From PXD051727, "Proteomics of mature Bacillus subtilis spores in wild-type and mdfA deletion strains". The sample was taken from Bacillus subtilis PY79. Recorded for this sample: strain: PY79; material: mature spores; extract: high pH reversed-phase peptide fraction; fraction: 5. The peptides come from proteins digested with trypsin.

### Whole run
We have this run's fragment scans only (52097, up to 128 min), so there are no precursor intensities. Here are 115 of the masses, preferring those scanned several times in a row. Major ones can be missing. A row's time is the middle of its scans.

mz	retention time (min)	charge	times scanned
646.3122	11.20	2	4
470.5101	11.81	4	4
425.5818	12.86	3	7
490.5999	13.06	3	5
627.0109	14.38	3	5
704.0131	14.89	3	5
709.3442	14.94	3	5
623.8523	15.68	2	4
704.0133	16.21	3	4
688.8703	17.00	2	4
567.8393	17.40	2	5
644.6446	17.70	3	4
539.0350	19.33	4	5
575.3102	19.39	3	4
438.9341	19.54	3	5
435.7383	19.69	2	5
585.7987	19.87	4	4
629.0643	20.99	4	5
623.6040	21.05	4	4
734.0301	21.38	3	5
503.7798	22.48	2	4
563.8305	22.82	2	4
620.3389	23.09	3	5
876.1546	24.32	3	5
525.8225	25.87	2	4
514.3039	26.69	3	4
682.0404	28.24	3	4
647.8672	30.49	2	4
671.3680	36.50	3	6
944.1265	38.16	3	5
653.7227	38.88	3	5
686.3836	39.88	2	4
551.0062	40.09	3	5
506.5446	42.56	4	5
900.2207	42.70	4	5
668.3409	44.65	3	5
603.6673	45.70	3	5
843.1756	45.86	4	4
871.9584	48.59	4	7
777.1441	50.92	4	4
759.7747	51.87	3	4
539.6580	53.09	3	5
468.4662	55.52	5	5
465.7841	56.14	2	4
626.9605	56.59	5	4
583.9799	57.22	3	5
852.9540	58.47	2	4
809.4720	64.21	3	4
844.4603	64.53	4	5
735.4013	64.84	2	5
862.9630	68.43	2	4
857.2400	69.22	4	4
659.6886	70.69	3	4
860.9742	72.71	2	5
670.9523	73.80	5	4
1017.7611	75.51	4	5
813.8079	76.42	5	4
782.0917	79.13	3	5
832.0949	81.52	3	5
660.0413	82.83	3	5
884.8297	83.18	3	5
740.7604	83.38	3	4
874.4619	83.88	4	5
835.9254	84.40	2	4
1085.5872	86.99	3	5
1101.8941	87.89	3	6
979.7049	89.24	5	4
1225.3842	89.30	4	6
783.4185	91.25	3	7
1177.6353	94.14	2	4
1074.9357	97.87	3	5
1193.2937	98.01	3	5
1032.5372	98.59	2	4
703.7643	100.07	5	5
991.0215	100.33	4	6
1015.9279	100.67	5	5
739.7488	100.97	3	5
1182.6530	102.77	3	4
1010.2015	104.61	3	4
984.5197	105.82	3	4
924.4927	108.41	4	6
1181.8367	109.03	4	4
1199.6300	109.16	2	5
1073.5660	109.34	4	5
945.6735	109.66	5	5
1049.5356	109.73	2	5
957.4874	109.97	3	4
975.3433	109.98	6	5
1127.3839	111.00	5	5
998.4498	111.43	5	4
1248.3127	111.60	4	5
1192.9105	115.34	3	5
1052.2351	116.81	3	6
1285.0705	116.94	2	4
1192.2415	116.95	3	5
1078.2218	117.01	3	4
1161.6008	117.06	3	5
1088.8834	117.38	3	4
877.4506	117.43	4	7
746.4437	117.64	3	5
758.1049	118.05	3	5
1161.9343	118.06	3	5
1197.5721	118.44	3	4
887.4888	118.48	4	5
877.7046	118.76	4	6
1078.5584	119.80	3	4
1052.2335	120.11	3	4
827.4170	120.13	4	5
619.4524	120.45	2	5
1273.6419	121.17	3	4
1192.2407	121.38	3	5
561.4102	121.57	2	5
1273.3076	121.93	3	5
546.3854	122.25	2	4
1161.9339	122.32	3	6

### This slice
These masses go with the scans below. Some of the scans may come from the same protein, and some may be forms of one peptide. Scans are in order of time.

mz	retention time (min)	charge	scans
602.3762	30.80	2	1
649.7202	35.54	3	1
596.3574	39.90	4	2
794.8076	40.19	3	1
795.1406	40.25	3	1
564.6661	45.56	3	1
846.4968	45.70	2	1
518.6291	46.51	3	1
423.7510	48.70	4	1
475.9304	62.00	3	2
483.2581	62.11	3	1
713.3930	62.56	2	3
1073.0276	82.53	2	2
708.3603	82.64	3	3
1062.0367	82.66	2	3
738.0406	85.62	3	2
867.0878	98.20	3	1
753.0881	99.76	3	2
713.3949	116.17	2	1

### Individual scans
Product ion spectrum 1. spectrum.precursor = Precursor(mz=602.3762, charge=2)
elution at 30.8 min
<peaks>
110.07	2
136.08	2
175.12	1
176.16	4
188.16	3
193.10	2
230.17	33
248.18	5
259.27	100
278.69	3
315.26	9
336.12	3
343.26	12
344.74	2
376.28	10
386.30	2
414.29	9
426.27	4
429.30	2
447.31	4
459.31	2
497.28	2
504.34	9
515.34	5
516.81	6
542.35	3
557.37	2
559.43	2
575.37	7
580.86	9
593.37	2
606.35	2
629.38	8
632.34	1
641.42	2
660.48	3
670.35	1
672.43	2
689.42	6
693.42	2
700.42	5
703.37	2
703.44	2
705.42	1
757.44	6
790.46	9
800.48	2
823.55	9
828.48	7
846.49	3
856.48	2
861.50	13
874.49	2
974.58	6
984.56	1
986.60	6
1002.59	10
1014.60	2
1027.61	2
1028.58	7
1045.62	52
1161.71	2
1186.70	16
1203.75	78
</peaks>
Peak annotations:
  376.28 y1 +K[TMT6plex]
  447.31 y2 +A
  504.34 y3 +G
  575.37 y4 +A
  689.42 y5 +N
  790.46 y6 +T
  861.50 y7 +A
  343.26 b1 +[TMT6plex]-L
  414.29 b2 +A
  515.34 b3 +T
  629.38 b4 +N
  700.42 b5 +A
  757.44 b6 +G
  828.48 b7 +A
  429.30 y2-H2O
  315.26 a1
  386.30 a2
  672.43 a5
  800.48 a7
  593.37 parent-H2O++
  1203.75 parent
  230.17 whole tag
Hits: {"[TMT6plex]-LATNAGAK[TMT6plex]": "firm"}
Source protein: L-cystine-binding protein TcyA (tcyA, P42199)

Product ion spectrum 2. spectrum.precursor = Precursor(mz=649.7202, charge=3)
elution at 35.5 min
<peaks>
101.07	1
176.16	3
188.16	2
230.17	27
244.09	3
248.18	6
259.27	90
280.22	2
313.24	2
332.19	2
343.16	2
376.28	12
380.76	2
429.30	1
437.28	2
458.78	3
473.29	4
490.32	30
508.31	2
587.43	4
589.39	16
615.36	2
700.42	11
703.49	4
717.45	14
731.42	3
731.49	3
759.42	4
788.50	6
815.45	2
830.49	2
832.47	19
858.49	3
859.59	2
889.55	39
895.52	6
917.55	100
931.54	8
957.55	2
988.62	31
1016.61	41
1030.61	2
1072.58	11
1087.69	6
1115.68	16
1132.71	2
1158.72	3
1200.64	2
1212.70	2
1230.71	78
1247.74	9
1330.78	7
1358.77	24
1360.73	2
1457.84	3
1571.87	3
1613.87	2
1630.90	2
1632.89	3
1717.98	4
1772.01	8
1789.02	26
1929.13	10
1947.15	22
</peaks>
Peak annotations:
  376.28 y1 +K[TMT6plex]
  490.32 y2 +N
  589.39 y3 +V
  717.45 y4 +Q
  832.47 y5 +D
  931.54 y6 +V
  1030.61 y7 +V
  1360.73 y11
  587.43 b1 +[TMT6plex]-K[TMT6plex]
  731.49 b3 +GS
  788.50 b4 +G
  917.55 b5 +E
  1016.61 b6 +V
  1115.68 b7 +V
  1230.71 b8 +D
  1358.77 b9 +Q
  1457.84 b10 +V
  473.29 y2-NH3
  700.42 y4-NH3
  815.45 y5-NH3
  1212.70 b8-H2O
  703.49 a3
  889.55 a5
  988.62 a6
  1087.69 a7
  1330.78 a9
  1947.15 parent
  244.09 int. DQ
  343.16 int. VDQ
  101.07 imm. Q
  230.17 whole tag
Hits: {"[TMT6plex]-K[TMT6plex]GSGEVVDQVNK[TMT6plex]": "firm"}
Source protein: L-cystine-binding protein TcyA (tcyA, P42199)

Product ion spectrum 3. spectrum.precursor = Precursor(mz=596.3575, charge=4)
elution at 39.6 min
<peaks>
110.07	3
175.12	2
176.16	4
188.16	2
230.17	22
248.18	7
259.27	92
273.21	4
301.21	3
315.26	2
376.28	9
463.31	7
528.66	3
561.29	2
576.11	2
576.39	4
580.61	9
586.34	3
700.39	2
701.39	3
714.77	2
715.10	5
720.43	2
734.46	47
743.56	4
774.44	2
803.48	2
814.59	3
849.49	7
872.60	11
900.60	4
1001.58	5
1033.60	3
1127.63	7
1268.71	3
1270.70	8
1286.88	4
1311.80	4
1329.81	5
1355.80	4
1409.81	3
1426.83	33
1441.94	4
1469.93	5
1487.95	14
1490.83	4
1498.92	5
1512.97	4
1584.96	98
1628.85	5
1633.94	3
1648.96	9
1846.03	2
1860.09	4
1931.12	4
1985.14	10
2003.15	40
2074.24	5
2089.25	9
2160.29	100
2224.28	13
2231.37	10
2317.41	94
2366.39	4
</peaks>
Peak annotations:
  376.28 y1 +K[TMT6plex]
  463.31 y2 +S
  576.39 y3 +L
  734.46 y5 +GT
  849.49 y6 +D
  301.21 b1 +[TMT6plex]-A
  900.60 b4 +LK[TMT6plex]E
  1648.96 b8
  1469.93 b7-CH4SO
  1584.96 b8-CH4SO
  273.21 a1
  743.56 a3
  872.60 a4
  230.17 whole tag
Hits: {"[TMT6plex]-ALK[TMT6plex]EM[Oxidation]K[TMT6plex]EDGTLSK[TMT6plex]": "good"}
Source protein: L-cystine-binding protein TcyA (tcyA, P42199)

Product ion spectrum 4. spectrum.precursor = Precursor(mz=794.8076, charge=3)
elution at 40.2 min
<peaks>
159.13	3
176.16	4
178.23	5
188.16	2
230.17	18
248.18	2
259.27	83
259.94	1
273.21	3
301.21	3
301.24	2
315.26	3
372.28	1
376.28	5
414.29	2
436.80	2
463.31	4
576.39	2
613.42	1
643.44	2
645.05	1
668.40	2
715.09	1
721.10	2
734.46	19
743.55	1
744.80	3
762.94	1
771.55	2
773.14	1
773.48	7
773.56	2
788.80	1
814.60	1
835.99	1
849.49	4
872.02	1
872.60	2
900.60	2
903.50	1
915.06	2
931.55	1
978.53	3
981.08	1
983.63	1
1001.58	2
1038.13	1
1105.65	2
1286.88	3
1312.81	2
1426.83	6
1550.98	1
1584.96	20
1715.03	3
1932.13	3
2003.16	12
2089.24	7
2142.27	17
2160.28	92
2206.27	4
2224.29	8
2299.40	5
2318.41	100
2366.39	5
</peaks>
The same neutral mass as scan 3, at another charge. The peaks in common include that scan's b1, b4, y1, y2, y3, y5 and y6.
Peak annotations:
  376.28 y1 +K[TMT6plex]
  463.31 y2 +S
  576.39 y3 +L
  734.46 y5 +GT
  849.49 y6 +D
  978.53 y7 +E
  668.40 y8++ +K[TMT6plex]
  301.21 b1 +[TMT6plex]-A
  414.29 b2 +L
  771.55 b3 +K[TMT6plex]
  900.60 b4 +E
  983.63 b5-CH4SO
  1584.96 b8-CH4SO
  273.21 a1
  743.55 a3
  872.60 a4
  773.48 parent-CH4SO+++
  788.80 parent-H2O+++
  230.17 whole tag
Hits: {"[TMT6plex]-ALK[TMT6plex]EM[Oxidation]K[TMT6plex]EDGTLSK[TMT6plex]": "good"}
Source protein: L-cystine-binding protein TcyA (tcyA, P42199)

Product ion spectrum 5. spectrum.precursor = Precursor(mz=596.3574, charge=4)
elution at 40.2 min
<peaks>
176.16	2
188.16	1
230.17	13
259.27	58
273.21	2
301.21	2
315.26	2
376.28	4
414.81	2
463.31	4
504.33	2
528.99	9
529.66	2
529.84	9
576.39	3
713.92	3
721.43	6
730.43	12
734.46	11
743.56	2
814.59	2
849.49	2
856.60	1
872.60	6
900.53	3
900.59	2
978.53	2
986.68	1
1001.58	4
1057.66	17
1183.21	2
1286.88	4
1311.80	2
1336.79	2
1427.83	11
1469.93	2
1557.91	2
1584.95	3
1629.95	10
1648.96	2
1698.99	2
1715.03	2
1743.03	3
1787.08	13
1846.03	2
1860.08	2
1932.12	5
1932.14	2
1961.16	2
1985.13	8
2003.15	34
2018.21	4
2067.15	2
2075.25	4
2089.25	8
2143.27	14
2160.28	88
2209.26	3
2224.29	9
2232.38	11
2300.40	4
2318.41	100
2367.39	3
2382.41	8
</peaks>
Same precursor as scan 3. Shared peaks include scan 3's b1, b4, b8, y1, y2, y3, y5 and y6.
Peak annotations:
  376.28 y1 +K[TMT6plex]
  463.31 y2 +S
  576.39 y3 +L
  734.46 y5 +GT
  849.49 y6 +D
  978.53 y7 +E
  301.21 b1 +[TMT6plex]-A
  900.59 b4 +LK[TMT6plex]E
  1648.96 b8
  2018.21 y12-CH4SO
  1469.93 b7-CH4SO
  1584.95 b8-CH4SO
  1743.03 b10-CH4SO
  273.21 a1
  743.56 a3
  872.60 a4
  2382.41 parent
  230.17 whole tag
Hits: {"[TMT6plex]-ALK[TMT6plex]EM[Oxidation]K[TMT6plex]EDGTLSK[TMT6plex]": "good"}
Source protein: L-cystine-binding protein TcyA (tcyA, P42199)

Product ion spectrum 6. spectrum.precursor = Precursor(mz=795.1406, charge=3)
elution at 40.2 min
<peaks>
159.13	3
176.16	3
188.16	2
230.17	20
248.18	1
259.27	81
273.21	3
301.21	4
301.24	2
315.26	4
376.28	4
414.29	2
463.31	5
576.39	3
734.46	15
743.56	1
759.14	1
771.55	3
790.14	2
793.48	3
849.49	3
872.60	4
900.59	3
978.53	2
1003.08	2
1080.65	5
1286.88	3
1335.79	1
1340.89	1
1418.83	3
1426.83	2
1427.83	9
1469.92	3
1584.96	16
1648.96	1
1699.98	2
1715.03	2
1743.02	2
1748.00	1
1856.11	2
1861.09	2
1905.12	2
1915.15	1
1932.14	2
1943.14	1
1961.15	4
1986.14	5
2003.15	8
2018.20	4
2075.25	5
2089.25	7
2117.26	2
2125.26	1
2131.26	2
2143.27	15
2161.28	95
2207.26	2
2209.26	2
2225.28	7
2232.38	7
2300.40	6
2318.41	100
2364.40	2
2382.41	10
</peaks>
Peak annotations:
  376.28 y1 +K[TMT6plex]
  463.31 y2 +S
  576.39 y3 +L
  734.46 y5 +GT
  849.49 y6 +D
  978.53 y7 +E
  1335.79 y8 +K[TMT6plex]
  301.21 b1 +[TMT6plex]-A
  414.29 b2 +L
  771.55 b3 +K[TMT6plex]
  900.59 b4 +E
  1648.96 b8
  1418.83 y9-CH4SO
  1905.12 y11-CH4SO
  1340.89 b6-CH4SO
  1469.92 b7-CH4SO
  1584.96 b8-CH4SO
  1743.02 b10-CH4SO
  1856.11 b11-CH4SO
  1943.14 b12-CH4SO
  273.21 a1
  743.56 a3
  872.60 a4
  2382.41 parent
  230.17 whole tag
Hits: {"[TMT6plex]-ALK[TMT6plex]EM[Oxidation]K[TMT6plex]EDGTLSK[TMT6plex] at M+1": "good"}
Source protein: L-cystine-binding protein TcyA (tcyA, P42199)

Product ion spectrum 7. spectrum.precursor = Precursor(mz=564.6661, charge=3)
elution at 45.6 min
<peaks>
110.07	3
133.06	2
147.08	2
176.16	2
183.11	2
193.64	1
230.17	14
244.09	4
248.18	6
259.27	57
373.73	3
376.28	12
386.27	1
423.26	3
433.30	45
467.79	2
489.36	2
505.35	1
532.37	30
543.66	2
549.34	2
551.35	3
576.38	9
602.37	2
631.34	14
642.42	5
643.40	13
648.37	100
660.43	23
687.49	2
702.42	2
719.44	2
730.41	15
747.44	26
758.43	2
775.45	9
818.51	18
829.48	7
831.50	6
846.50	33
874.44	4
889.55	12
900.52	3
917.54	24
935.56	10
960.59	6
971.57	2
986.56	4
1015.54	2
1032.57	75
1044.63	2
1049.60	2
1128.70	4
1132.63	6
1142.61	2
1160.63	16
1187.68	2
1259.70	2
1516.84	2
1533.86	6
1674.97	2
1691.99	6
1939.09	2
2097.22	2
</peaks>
Peak annotations:
  376.28 y1 +K[TMT6plex]
  433.30 y2 +G
  532.37 y3 +V
  660.43 y4 +Q
  775.45 y5 +N[Deamidated]
  1044.63 y8 +VVA
  386.27 b1 +[TMT6plex]-R
  193.64 b1++
  648.37 b3 +FD
  747.44 b4 +V
  846.50 b5 +V
  917.54 b6 +A
  1032.57 b7 +N[Deamidated]
  1160.63 b8 +Q
  1259.70 b9 +V
  642.42 y4-H2O
  643.40 y4-NH3
  758.43 y5-NH3
  631.34 b3-NH3
  730.41 b4-NH3
  829.48 b5-NH3
  900.52 b6-NH3
  1015.54 b7-NH3
  1142.61 b8-H2O
  505.35 a2
  719.44 a4
  818.51 a5
  889.55 a6
  1132.63 a8
  1691.99 parent
  244.09 int. N[Deamidated]Q
  230.17 whole tag
Hits: {"[TMT6plex]-RFDVVAN[Deamidated]QVGK[TMT6plex]": "firm"}
Source protein: L-cystine-binding protein TcyA (tcyA, P42199)

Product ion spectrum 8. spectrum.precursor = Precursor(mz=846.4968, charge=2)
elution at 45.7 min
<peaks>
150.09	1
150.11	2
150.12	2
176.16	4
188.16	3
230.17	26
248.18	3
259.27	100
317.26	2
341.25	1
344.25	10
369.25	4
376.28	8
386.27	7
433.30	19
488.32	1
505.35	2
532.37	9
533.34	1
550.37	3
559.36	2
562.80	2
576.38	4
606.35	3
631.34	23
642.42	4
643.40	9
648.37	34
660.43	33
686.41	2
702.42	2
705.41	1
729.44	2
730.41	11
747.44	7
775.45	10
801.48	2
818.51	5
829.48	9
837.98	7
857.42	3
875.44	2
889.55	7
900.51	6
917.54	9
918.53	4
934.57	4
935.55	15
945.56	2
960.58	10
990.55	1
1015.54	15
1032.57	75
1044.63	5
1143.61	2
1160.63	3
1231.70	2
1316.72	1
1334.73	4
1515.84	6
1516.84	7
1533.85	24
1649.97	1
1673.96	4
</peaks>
Same neutral mass as scan 7, in a different charge state and at about the same time. Recurring here: that scan's b7, b8, y1, y2, y3, y4, y5 and y8.
Peak annotations:
  376.28 y1 +K[TMT6plex]
  433.30 y2 +G
  532.37 y3 +V
  660.43 y4 +Q
  775.45 y5 +N[Deamidated]
  945.56 y7 +VA
  1044.63 y8 +V
  386.27 b1 +[TMT6plex]-R
  533.34 b2 +F
  648.37 b3 +D
  747.44 b4 +V
  917.54 b6 +VA
  1032.57 b7 +N[Deamidated]
  1160.63 b8 +Q
  1316.72 b10 +VG
  642.42 y4-H2O
  643.40 y4-NH3
  631.34 b3-NH3
  730.41 b4-NH3
  829.48 b5-NH3
  900.51 b6-NH3
  1015.54 b7-NH3
  1143.61 b8-NH3
  505.35 a2
  889.55 a6
  837.98 parent-NH3++
  230.17 whole tag
Hits: {"[TMT6plex]-RFDVVAN[Deamidated]QVGK[TMT6plex]": "firm"}
Source protein: L-cystine-binding protein TcyA (tcyA, P42199)

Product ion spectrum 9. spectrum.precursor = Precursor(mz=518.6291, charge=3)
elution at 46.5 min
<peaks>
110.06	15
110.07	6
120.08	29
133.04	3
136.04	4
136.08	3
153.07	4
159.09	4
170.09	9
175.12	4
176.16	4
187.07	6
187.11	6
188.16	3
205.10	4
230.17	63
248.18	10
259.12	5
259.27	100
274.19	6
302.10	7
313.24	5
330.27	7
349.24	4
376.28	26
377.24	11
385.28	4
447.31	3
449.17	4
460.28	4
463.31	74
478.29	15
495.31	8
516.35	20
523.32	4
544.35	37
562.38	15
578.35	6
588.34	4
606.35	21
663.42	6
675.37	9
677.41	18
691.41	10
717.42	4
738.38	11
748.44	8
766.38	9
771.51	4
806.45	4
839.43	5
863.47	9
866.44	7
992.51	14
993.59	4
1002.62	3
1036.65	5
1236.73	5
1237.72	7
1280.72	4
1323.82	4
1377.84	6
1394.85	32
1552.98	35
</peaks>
Peak annotations:
  376.28 y1 +K[TMT6plex]
  463.31 y2 +S
  562.38 y3 +V
  677.41 y4 +D
  806.45 y5 +E
  863.47 y6 +G
  544.35 b2 +K[TMT6plex]W
  691.41 b3 +F
  748.44 b4 +G
  992.51 b6 +ED
  330.27 a1
  516.35 a2
  663.42 a3
  302.10 int. GED
  449.17 int. FGED
  120.08 imm. F
  159.09 imm. W
  230.17 whole tag
Hits: {"K[TMT6plex]WFGEDVSK[TMT6plex]": "good"}
Source protein: L-cystine-binding protein TcyA (tcyA, P42199)

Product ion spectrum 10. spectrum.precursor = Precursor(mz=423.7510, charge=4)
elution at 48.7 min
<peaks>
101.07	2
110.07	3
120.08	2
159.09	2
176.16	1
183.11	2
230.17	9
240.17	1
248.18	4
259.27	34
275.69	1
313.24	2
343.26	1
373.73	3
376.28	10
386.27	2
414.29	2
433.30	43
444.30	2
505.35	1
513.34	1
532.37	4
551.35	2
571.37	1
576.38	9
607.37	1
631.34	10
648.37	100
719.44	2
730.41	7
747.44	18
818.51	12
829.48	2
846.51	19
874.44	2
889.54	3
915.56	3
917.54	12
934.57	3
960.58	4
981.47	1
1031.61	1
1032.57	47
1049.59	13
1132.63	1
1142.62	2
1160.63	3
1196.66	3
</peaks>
Same neutral mass as scan 7, at another charge, but 3 min later. The peaks in common include scan 7's b4, b5, b6, b7, b8, y1, y2 and y3.
Peak annotations:
  376.28 y1 +K[TMT6plex]
  433.30 y2 +G
  532.37 y3 +V
  386.27 b1 +[TMT6plex]-R
  648.37 b3 +FD
  747.44 b4 +V
  846.51 b5 +V
  917.54 b6 +A
  1032.57 b7 +N[Deamidated]
  1160.63 b8 +Q
  631.34 b3-NH3
  730.41 b4-NH3
  829.48 b5-NH3
  1142.62 b8-H2O
  505.35 a2
  719.44 a4
  818.51 a5
  889.54 a6
  1132.63 a8
  101.07 imm. Q
  120.08 imm. F
  230.17 whole tag
Hits: {"[TMT6plex]-RFDVVAN[Deamidated]QVGK[TMT6plex]": "good", "[TMT6plex]-RFDVVANQVGK[TMT6plex] at M+1": "speculative"}
Source protein: L-cystine-binding protein TcyA (tcyA, P42199)

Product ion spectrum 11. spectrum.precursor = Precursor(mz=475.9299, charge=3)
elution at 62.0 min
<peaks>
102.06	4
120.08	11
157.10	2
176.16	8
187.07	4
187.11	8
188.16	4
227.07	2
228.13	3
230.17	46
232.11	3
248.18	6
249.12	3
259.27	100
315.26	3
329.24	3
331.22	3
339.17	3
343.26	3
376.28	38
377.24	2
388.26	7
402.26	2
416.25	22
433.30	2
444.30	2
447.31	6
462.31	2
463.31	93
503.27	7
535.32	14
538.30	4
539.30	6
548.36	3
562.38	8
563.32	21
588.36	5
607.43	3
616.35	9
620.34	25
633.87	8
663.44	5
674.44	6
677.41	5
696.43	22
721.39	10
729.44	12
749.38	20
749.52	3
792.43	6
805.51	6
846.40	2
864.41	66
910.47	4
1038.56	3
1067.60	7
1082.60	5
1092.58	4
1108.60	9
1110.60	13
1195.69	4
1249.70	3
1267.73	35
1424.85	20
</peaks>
Relative to scan 9, this peptide measures about 128.10 Da lighter. The peaks in common include that scan's y1, y2, y3 and y4. Shifted by that mass: scan 9's b2 to 416.25 (b1 here), b3 to 563.32 (b2 here), b4 to 620.34 (b3 here), b6 to 864.41 (b5 here).
Peak annotations:
  376.28 y1 +K[TMT6plex]
  463.31 y2 +S
  562.38 y3 +V
  677.41 y4 +D
  416.25 b1 +[TMT6plex]-W
  563.32 b2 +F
  620.34 b3 +G
  749.38 b4 +E
  864.41 b5 +D
  846.40 b5-H2O
  388.26 a1
  535.32 a2
  721.39 a4
  187.07 int. GE
  187.11 int. VS
  102.06 imm. E
  120.08 imm. F
  230.17 whole tag
Hits: {"[TMT6plex]-WFGEDVSK[TMT6plex]": "firm"}
Source protein: L-cystine-binding protein TcyA (tcyA, P42199)
Likely also present: [TMT6plex]-GESILFTAK[TMT6plex]/3 at m/z 475.29, with y2 447.31, b3 503.27, y3 548.36, b4 616.35, b5 729.44

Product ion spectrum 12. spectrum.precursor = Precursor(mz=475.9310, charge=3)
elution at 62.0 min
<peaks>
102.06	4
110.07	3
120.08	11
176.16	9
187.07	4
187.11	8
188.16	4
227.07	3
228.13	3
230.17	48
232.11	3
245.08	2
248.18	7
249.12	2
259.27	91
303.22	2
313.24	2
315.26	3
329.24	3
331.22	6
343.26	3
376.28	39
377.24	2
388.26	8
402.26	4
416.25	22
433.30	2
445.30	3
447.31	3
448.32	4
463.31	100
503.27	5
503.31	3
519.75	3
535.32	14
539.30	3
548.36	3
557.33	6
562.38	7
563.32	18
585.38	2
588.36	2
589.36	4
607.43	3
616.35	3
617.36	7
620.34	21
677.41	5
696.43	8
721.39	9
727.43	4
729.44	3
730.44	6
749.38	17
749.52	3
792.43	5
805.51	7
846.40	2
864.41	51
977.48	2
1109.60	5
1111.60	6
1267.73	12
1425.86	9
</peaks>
Same precursor as scan 11 and at about the same time. Shared peaks include that scan's b2, b3, b4, b5, y1, y2, y3 and y4.
Peak annotations:
  376.28 y1 +K[TMT6plex]
  463.31 y2 +S
  562.38 y3 +V
  677.41 y4 +D
  416.25 b1 +[TMT6plex]-W
  563.32 b2 +F
  620.34 b3 +G
  749.38 b4 +E
  864.41 b5 +D
  445.30 y2-H2O
  846.40 b5-H2O
  388.26 a1
  535.32 a2
  721.39 a4
  187.07 int. GE
  187.11 int. VS
  227.07 int. ED-H2O
  245.08 int. ED
  102.06 imm. E
  120.08 imm. F
  230.17 whole tag
Hits: {"[TMT6plex]-WFGEDVSK[TMT6plex]": "firm"}
Source protein: L-cystine-binding protein TcyA (tcyA, P42199)
Likely also present: [TMT6plex]-GESILFTAK[TMT6plex]/3 at m/z 475.29, with y2 447.31, b3 503.27, y3 548.36, b4 616.35, b5 729.44

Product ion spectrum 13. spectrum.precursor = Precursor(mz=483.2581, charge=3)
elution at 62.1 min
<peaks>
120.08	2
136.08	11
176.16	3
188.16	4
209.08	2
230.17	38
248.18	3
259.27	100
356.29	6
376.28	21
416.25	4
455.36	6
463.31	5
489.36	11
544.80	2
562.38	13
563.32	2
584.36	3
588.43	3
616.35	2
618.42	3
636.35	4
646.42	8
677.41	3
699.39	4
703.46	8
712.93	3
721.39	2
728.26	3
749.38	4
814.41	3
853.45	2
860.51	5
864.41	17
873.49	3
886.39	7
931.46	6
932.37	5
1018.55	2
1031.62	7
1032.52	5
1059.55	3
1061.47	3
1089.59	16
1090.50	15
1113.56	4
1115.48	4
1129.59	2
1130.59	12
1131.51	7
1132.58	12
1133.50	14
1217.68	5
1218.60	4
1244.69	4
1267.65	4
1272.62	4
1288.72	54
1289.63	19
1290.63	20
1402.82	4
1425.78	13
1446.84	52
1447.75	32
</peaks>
Peak annotations:
  376.28 y1 +K[TMT6plex]
  463.31 y2 +S
  562.38 y3 +V
  699.39 y4 +D[Cation:Na]
  1032.52 y7 +FGE
  416.25 b1 +[TMT6plex]-W
  563.32 b2 +F
  749.38 b4 +GE
  886.39 b5 +D[Cation:Na]
  721.39 a4
  120.08 imm. F
  230.17 whole tag
Hits: {"[TMT6plex]-WFGEDVSK[TMT6plex] with a sodium ion in place of a proton (+21.982 Da) (unlocalised)": "tentative"}
Source protein: L-cystine-binding protein TcyA (tcyA, P42199), if the peptide is right

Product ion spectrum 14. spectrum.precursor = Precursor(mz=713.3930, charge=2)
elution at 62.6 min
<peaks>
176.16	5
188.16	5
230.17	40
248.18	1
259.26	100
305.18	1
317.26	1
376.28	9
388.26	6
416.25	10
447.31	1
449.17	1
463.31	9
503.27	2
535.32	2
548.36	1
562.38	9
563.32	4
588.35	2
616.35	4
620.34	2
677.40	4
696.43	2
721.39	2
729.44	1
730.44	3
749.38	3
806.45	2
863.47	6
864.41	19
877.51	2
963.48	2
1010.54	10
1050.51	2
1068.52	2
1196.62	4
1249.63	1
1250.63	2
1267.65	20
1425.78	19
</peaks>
The same neutral mass as scan 12, in a different charge state. The peaks in common include that scan's b2, b3, b4, b5, y1, y2, y3 and y4.
Peak annotations:
  376.28 y1 +K[TMT6plex]
  463.31 y2 +S
  562.38 y3 +V
  677.40 y4 +D
  806.45 y5 +E
  863.47 y6 +G
  1010.54 y7 +F
  416.25 b1 +[TMT6plex]-W
  563.32 b2 +F
  620.34 b3 +G
  749.38 b4 +E
  864.41 b5 +D
  963.48 b6 +V
  1050.51 b7 +S
  388.26 a1
  535.32 a2
  721.39 a4
  1425.78 parent
  449.17 int. FGED
  230.17 whole tag
Hits: {"[TMT6plex]-WFGEDVSK[TMT6plex]": "firm"}
Source protein: L-cystine-binding protein TcyA (tcyA, P42199)
Likely also present: [TMT6plex]-GESILFTAK[TMT6plex]/2 at m/z 712.43, with y2 447.31, b3 503.27, y3 548.36, b4 616.35, b5 729.44

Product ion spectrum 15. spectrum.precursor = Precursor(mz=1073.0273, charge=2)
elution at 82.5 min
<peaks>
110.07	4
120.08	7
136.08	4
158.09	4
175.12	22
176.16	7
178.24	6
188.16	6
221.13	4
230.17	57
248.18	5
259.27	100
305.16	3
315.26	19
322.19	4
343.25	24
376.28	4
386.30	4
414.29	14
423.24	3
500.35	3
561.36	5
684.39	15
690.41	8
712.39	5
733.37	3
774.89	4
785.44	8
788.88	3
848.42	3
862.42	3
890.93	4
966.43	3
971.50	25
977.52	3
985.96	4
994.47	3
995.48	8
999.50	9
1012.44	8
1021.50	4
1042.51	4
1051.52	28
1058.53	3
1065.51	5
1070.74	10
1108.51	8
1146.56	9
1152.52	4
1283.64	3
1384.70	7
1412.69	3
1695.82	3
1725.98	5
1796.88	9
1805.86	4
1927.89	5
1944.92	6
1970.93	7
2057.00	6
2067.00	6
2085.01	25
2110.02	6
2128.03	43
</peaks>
Peak annotations:
  175.12 y1 +R
  322.19 y2 +F
  423.24 y3 +T
  733.37 y5 +YF
  1146.56 y9
  343.25 b1 +[TMT6plex]-I
  414.29 b2 +A
  561.36 b3 +F
  712.39 b4 +E[Cation:Na]
  999.50 b7 +TGE
  1412.69 b11
  1970.93 b15
  158.09 y1-NH3
  305.16 y2-NH3
  1805.86 b14-H2O
  315.26 a1
  386.30 a2
  684.39 a4
  971.50 a7
  1384.70 a11
  120.08 imm. F
  136.08 imm. Y
  230.17 whole tag
Hits: {"[TMT6plex]-IAFETGEPQSTYFTFR with a sodium ion in place of a proton (+21.982 Da) (unlocalised)": "good"}
Source protein: L-cystine-binding protein TcyA (tcyA, P42199)

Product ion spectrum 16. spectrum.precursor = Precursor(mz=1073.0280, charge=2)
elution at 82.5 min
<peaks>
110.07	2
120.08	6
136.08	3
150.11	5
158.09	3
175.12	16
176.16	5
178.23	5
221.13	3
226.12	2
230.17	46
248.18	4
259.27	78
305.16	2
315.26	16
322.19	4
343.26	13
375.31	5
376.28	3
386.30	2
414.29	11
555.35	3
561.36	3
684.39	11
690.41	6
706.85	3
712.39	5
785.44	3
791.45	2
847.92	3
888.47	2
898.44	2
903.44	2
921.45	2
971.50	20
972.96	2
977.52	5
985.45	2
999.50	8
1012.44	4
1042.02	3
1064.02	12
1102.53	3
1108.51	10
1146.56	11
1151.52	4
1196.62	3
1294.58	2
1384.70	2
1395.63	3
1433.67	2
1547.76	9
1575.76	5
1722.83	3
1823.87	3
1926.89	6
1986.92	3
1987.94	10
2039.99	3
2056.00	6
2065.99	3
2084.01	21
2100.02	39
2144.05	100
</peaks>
The same precursor as scan 15 and at about the same time. A modification may sit on another residue here, which would move the fragments between the two sites. The peaks in common include scan 15's b1, b2, b3, b7, y1, y2 and y9.
Peak annotations:
  175.12 y1 +R
  322.19 y2 +F
  921.45 y7
  1146.56 y9 +PQ
  343.26 b1 +[TMT6plex]-I
  414.29 b2 +A
  561.36 b3 +F
  690.41 b4 +E
  791.45 b5 +T
  999.50 b7 +GE[Cation:Na]
  1575.76 b12
  1722.83 b13 +F
  1823.87 b14 +T
  158.09 y1-NH3
  305.16 y2-NH3
  903.44 y7-H2O
  315.26 a1
  386.30 a2
  971.50 a7
  1547.76 a12
  1064.02 parent-H2O++
  120.08 imm. F
  136.08 imm. Y
  230.17 whole tag
Hits: {"[TMT6plex]-IAFETGEPQSTYFTFR with a sodium ion in place of a proton (+21.982 Da); the site is not settled": "good"}
Source protein: L-cystine-binding protein TcyA (tcyA, P42199)

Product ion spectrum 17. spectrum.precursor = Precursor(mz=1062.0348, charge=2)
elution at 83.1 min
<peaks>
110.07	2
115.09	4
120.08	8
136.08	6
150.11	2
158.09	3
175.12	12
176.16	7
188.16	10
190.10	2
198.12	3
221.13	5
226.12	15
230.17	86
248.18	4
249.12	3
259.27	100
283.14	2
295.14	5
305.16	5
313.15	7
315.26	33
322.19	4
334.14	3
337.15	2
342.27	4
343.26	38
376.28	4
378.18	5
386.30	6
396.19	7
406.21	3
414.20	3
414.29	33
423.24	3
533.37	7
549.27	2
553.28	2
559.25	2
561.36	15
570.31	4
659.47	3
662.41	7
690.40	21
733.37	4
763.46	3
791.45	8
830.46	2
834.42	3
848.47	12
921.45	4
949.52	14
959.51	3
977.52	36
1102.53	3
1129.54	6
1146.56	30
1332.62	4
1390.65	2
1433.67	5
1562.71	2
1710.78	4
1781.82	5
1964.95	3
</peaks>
Against scan 15, the neutral mass is about 21.99 Da lighter. The peaks in common include scan 15's b1, b2, b3, y1, y2, y3, y5 and y9. Moved by the same mass: scan 15's b4 to 690.40, b7 to 977.52.
Peak annotations:
  175.12 y1 +R
  322.19 y2 +F
  423.24 y3 +T
  570.31 y4 +F
  733.37 y5 +Y
  834.42 y6 +T
  921.45 y7 +S
  1146.56 y9 +PQ
  1332.62 y11 +GE
  1433.67 y12 +T
  1562.71 y13 +E
  343.26 b1 +[TMT6plex]-I
  414.29 b2 +A
  561.36 b3 +F
  690.40 b4 +E
  791.45 b5 +T
  848.47 b6 +G
  977.52 b7 +E
  158.09 y1-NH3
  305.16 y2-NH3
  406.21 y3-NH3
  553.28 y4-NH3
  1129.54 y9-NH3
  830.46 b6-H2O
  959.51 b7-H2O
  315.26 a1
  386.30 a2
  533.37 a3
  662.41 a4
  763.46 a5
  949.52 a7
  198.12 int. PQ-CO
  221.13 int. FT-CO
  226.12 int. PQ
  249.12 int. FT
  295.14 int. PQS-H2O
  313.15 int. PQS
  414.20 int. PQST
  120.08 imm. F
  136.08 imm. Y
  230.17 whole tag
Hits: {"[TMT6plex]-IAFETGEPQSTYFTFR": "firm"}
Source protein: L-cystine-binding protein TcyA (tcyA, P42199)

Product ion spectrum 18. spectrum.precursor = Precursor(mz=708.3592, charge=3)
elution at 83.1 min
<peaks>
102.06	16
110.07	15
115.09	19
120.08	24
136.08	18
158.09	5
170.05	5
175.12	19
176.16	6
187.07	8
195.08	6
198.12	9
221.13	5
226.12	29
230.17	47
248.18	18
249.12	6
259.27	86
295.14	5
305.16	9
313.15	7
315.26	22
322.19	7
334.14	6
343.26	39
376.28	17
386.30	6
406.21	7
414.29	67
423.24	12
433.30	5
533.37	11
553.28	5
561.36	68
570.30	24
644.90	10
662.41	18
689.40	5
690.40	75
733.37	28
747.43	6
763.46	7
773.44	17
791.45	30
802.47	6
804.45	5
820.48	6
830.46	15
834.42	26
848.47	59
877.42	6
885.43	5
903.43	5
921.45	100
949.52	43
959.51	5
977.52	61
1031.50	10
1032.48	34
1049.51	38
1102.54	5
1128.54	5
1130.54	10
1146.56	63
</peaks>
The same neutral mass as scan 17, in a different charge state and at about the same time. Recurring here: scan 17's y1, y2, y3, y4, y5, y6, y7 and y9.
Peak annotations:
  175.12 y1 +R
  322.19 y2 +F
  423.24 y3 +T
  570.30 y4 +F
  733.37 y5 +Y
  834.42 y6 +T
  921.45 y7 +S
  1049.51 y8 +Q
  1146.56 y9 +P
  343.26 b1 +[TMT6plex]-I
  414.29 b2 +A
  561.36 b3 +F
  690.40 b4 +E
  791.45 b5 +T
  848.47 b6 +G
  977.52 b7 +E
  158.09 y1-NH3
  305.16 y2-NH3
  406.21 y3-NH3
  553.28 y4-NH3
  903.43 y7-H2O
  1031.50 y8-H2O
  1032.48 y8-NH3
  1128.54 y9-H2O
  773.44 b5-H2O
  830.46 b6-H2O
  959.51 b7-H2O
  315.26 a1
  386.30 a2
  533.37 a3
  662.41 a4
  763.46 a5
  820.48 a6
  949.52 a7
  187.07 int. GE
  198.12 int. PQ-CO
  221.13 int. FT-CO
  226.12 int. PQ
  249.12 int. FT
  295.14 int. PQS-H2O
  313.15 int. PQS
  102.06 imm. E
  120.08 imm. F
  136.08 imm. Y
  230.17 whole tag
Hits: {"[TMT6plex]-IAFETGEPQSTYFTFR": "firm"}
Source protein: L-cystine-binding protein TcyA (tcyA, P42199)

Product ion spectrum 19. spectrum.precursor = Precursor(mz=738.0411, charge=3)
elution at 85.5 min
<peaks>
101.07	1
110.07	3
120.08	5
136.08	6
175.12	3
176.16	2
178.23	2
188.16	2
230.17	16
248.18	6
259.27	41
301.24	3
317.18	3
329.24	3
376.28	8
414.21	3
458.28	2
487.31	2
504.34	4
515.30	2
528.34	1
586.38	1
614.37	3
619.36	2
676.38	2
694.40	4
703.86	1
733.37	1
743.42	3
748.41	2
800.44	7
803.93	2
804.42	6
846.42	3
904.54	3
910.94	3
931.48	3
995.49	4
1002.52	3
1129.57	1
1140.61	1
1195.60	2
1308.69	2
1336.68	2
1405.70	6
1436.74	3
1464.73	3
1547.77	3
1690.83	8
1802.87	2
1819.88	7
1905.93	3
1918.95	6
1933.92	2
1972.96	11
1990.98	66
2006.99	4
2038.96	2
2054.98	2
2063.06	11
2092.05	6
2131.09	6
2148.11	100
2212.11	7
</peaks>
Peak annotations: no assignments
Hits: no peptide assigned

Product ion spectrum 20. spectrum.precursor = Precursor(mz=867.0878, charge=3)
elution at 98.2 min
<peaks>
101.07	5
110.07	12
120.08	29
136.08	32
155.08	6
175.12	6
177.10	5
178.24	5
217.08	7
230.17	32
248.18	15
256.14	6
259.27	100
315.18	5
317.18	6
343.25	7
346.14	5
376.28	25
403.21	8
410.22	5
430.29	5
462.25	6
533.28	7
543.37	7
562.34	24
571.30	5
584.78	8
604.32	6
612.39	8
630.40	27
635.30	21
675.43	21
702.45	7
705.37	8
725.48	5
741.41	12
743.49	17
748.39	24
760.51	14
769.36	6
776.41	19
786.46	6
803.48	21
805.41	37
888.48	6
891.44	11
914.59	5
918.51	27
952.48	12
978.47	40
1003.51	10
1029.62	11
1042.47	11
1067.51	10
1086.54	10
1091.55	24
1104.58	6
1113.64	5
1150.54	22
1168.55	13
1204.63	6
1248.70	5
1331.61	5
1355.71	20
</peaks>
Peak annotations:
  175.12 y1 +R
  769.36 y7
  1042.47 y10 +SDA
  635.30 b4
  748.39 b5 +L
  805.41 b6 +G
  952.48 b7 +F
  1067.51 b8 +D
  1168.55 b9 +T
  1331.61 b10 +Y
  315.18 y3-CH4SO
  462.25 y4-CH4SO
  533.28 y5-CH4SO
  604.32 y6-CH4SO
  705.37 y7-CH4SO
  776.41 y8-CH4SO
  891.44 y9-CH4SO
  978.47 y10-CH4SO
  1091.55 y11-CH4SO
  1204.63 y12-CH4SO
  571.30 b4-CH4SO
  741.41 b6-CH4SO
  888.48 b7-CH4SO
  1003.51 b8-CH4SO
  1150.54 b9-H2O
  120.08 imm. F
  136.08 imm. Y
  230.17 whole tag
Hits: {"[TMT6plex]-M[Oxidation]SGNLGFDTYLISDATAAFGM[Oxidation]R": "good"}
Source protein: Uncharacterized isochorismatase family protein YrdC (yrdC, O07081)

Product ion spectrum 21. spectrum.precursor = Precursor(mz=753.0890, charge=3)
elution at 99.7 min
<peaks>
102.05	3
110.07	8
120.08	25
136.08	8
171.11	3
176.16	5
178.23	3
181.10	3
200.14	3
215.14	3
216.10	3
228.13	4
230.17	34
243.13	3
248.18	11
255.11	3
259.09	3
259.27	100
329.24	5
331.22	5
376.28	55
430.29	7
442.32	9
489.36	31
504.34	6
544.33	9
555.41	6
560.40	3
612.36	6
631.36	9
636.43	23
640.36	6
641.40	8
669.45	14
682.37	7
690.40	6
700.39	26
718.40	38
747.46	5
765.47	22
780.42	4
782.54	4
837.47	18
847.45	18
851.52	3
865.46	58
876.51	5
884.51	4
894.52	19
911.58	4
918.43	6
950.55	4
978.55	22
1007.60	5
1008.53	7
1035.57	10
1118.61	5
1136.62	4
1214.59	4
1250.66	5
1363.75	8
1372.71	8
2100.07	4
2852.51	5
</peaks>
Peak annotations:
  376.28 y1 +K[TMT6plex]
  489.36 y2 +L
  636.43 y3 +F
  765.47 y4 +E
  894.52 y5 +E
  1007.60 y6 +L
  640.36 y9++ +GTN
  331.22 b1 +[TMT6plex]-T
  430.29 b2 +V
  544.33 b3 +N
  631.36 b4 +S
  718.40 b5 +S
  865.46 b6 +F
  978.55 b7 +I
  1035.57 b8 +G
  1136.62 b9 +T
  1250.66 b10 +N
  1363.75 b11 +L
  747.46 y4-H2O
  876.51 y5-H2O
  700.39 b5-H2O
  847.45 b6-H2O
  1118.61 b9-H2O
  690.40 a5
  837.47 a6
  950.55 a7
  171.11 int. IG
  200.14 int. NL-CO
  215.14 int. LE-CO
  216.10 int. TN
  228.13 int. NL
  243.13 int. LE
  259.09 int. EE
  102.05 imm. E
  120.08 imm. F
  230.17 whole tag
Hits: {"[TMT6plex]-TVNSSFIGTNLEEFLK[TMT6plex]": "firm"}
Source protein: Uncharacterized isochorismatase family protein YrdC (yrdC, O07081)

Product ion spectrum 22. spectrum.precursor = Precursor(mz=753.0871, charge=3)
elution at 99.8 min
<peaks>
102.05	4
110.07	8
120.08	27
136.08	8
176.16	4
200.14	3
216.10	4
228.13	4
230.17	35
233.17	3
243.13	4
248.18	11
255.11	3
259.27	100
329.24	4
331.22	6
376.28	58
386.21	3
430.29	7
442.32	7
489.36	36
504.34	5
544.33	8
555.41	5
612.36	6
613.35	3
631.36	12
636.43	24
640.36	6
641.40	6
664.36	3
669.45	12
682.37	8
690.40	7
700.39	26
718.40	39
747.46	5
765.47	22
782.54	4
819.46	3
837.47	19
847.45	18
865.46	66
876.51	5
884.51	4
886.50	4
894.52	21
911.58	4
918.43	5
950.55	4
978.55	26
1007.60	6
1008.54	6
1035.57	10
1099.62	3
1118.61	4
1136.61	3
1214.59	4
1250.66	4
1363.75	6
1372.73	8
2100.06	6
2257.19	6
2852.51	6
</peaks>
Same precursor as scan 21 and at about the same time. Recurring here: scan 21's b11, y1, y2, y3, y4, y5, y6 and y9++.
Peak annotations:
  376.28 y1 +K[TMT6plex]
  489.36 y2 +L
  636.43 y3 +F
  765.47 y4 +E
  894.52 y5 +E
  1007.60 y6 +L
  640.36 y9++ +GTN
  331.22 b1 +[TMT6plex]-T
  430.29 b2 +V
  544.33 b3 +N
  631.36 b4 +S
  718.40 b5 +S
  865.46 b6 +F
  978.55 b7 +I
  1035.57 b8 +G
  1136.61 b9 +T
  1250.66 b10 +N
  1363.75 b11 +L
  747.46 y4-H2O
  876.51 y5-H2O
  613.35 b4-H2O
  700.39 b5-H2O
  847.45 b6-H2O
  1118.61 b9-H2O
  690.40 a5
  837.47 a6
  950.55 a7
  200.14 int. NL-CO
  216.10 int. TN
  228.13 int. NL
  243.13 int. LE
  386.21 int. IGTN
  102.05 imm. E
  120.08 imm. F
  230.17 whole tag
Hits: {"[TMT6plex]-TVNSSFIGTNLEEFLK[TMT6plex]": "firm"}
Source protein: Uncharacterized isochorismatase family protein YrdC (yrdC, O07081)

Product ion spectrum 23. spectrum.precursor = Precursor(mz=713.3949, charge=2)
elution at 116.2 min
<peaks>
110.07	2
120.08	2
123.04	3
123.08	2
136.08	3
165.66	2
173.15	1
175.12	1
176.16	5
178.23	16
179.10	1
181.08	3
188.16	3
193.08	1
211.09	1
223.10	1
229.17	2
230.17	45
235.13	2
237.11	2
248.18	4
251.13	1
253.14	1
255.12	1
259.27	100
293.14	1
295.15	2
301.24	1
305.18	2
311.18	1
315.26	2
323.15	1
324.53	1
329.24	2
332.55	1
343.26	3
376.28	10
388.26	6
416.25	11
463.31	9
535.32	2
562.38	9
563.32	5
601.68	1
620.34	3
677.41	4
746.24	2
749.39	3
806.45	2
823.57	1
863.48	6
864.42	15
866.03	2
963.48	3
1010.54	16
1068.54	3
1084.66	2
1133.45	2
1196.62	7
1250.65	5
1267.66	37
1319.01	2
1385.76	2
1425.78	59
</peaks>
The same precursor as scan 14, but 54 min later. Recurring here: scan 14's b6, y1, y2, y3, y4, y5, y6 and y7.
Peak annotations:
  376.28 y1 +K[TMT6plex]
  463.31 y2 +S
  562.38 y3 +V
  677.41 y4 +D
  806.45 y5 +E
  863.48 y6 +G
  1010.54 y7 +F
  416.25 b1 +[TMT6plex]-W
  563.32 b2 +F
  620.34 b3 +G
  749.39 b4 +E
  864.42 b5 +D
  963.48 b6 +V
  388.26 a1
  535.32 a2
  1425.78 parent
  120.08 imm. F
  230.17 whole tag
Hits: {"[TMT6plex]-WFGEDVSK[TMT6plex]": "firm"}
Source protein: L-cystine-binding protein TcyA (tcyA, P42199)

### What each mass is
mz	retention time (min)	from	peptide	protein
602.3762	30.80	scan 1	[TMT6plex]-LATNAGAK[TMT6plex]	tcyA
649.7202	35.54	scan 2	[TMT6plex]-K[TMT6plex]GSGEVVDQVNK[TMT6plex]	tcyA
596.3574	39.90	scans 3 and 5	[TMT6plex]-ALK[TMT6plex]EM[Oxidation]K[TMT6plex]EDGTLSK[TMT6plex]	tcyA
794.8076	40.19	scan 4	[TMT6plex]-ALK[TMT6plex]EM[Oxidation]K[TMT6plex]EDGTLSK[TMT6plex]	tcyA
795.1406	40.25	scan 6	[TMT6plex]-ALK[TMT6plex]EM[Oxidation]K[TMT6plex]EDGTLSK[TMT6plex] at M+1	tcyA
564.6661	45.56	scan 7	[TMT6plex]-RFDVVAN[Deamidated]QVGK[TMT6plex]	tcyA
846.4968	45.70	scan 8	[TMT6plex]-RFDVVAN[Deamidated]QVGK[TMT6plex]	tcyA
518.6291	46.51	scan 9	K[TMT6plex]WFGEDVSK[TMT6plex]	tcyA
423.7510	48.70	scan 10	[TMT6plex]-RFDVVAN[Deamidated]QVGK[TMT6plex]	tcyA
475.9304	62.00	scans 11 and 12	[TMT6plex]-WFGEDVSK[TMT6plex]	tcyA
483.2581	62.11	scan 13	[TMT6plex]-WFGEDVSK[TMT6plex], carrying a sodium ion in place of a proton (+21.982 Da) at an undetermined site (only a guess)	tcyA, if the peptide is right
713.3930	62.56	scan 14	[TMT6plex]-WFGEDVSK[TMT6plex]	tcyA
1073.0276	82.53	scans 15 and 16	[TMT6plex]-IAFETGEPQSTYFTFR plus a sodium ion in place of a proton (+21.982 Da), site not determined	tcyA
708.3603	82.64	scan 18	[TMT6plex]-IAFETGEPQSTYFTFR	tcyA
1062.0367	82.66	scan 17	[TMT6plex]-IAFETGEPQSTYFTFR	tcyA
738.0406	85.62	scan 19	not assigned	-
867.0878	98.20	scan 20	[TMT6plex]-M[Oxidation]SGNLGFDTYLISDATAAFGM[Oxidation]R	yrdC
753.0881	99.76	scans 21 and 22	[TMT6plex]-TVNSSFIGTNLEEFLK[TMT6plex]	yrdC
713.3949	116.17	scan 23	[TMT6plex]-WFGEDVSK[TMT6plex]	tcyA

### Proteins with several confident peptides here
- Scans 1, 2, 3, 4, 5, 6, 7, 8, 9, 10, 11, 12, 14, 15, 16, 17, 18 and 23: 7 peptides of L-cystine-binding protein TcyA (tcyA, P42199). These scans cover residues 105-115, 166-173, 216-256 and 260-268 of its 268 residues. Scan 13 may belong here too.
- Scans 20, 21 and 22: 2 peptides of Uncharacterized isochorismatase family protein YrdC (yrdC, O07081). These scans cover residues 86-101 and 125-146 of its 187 residues.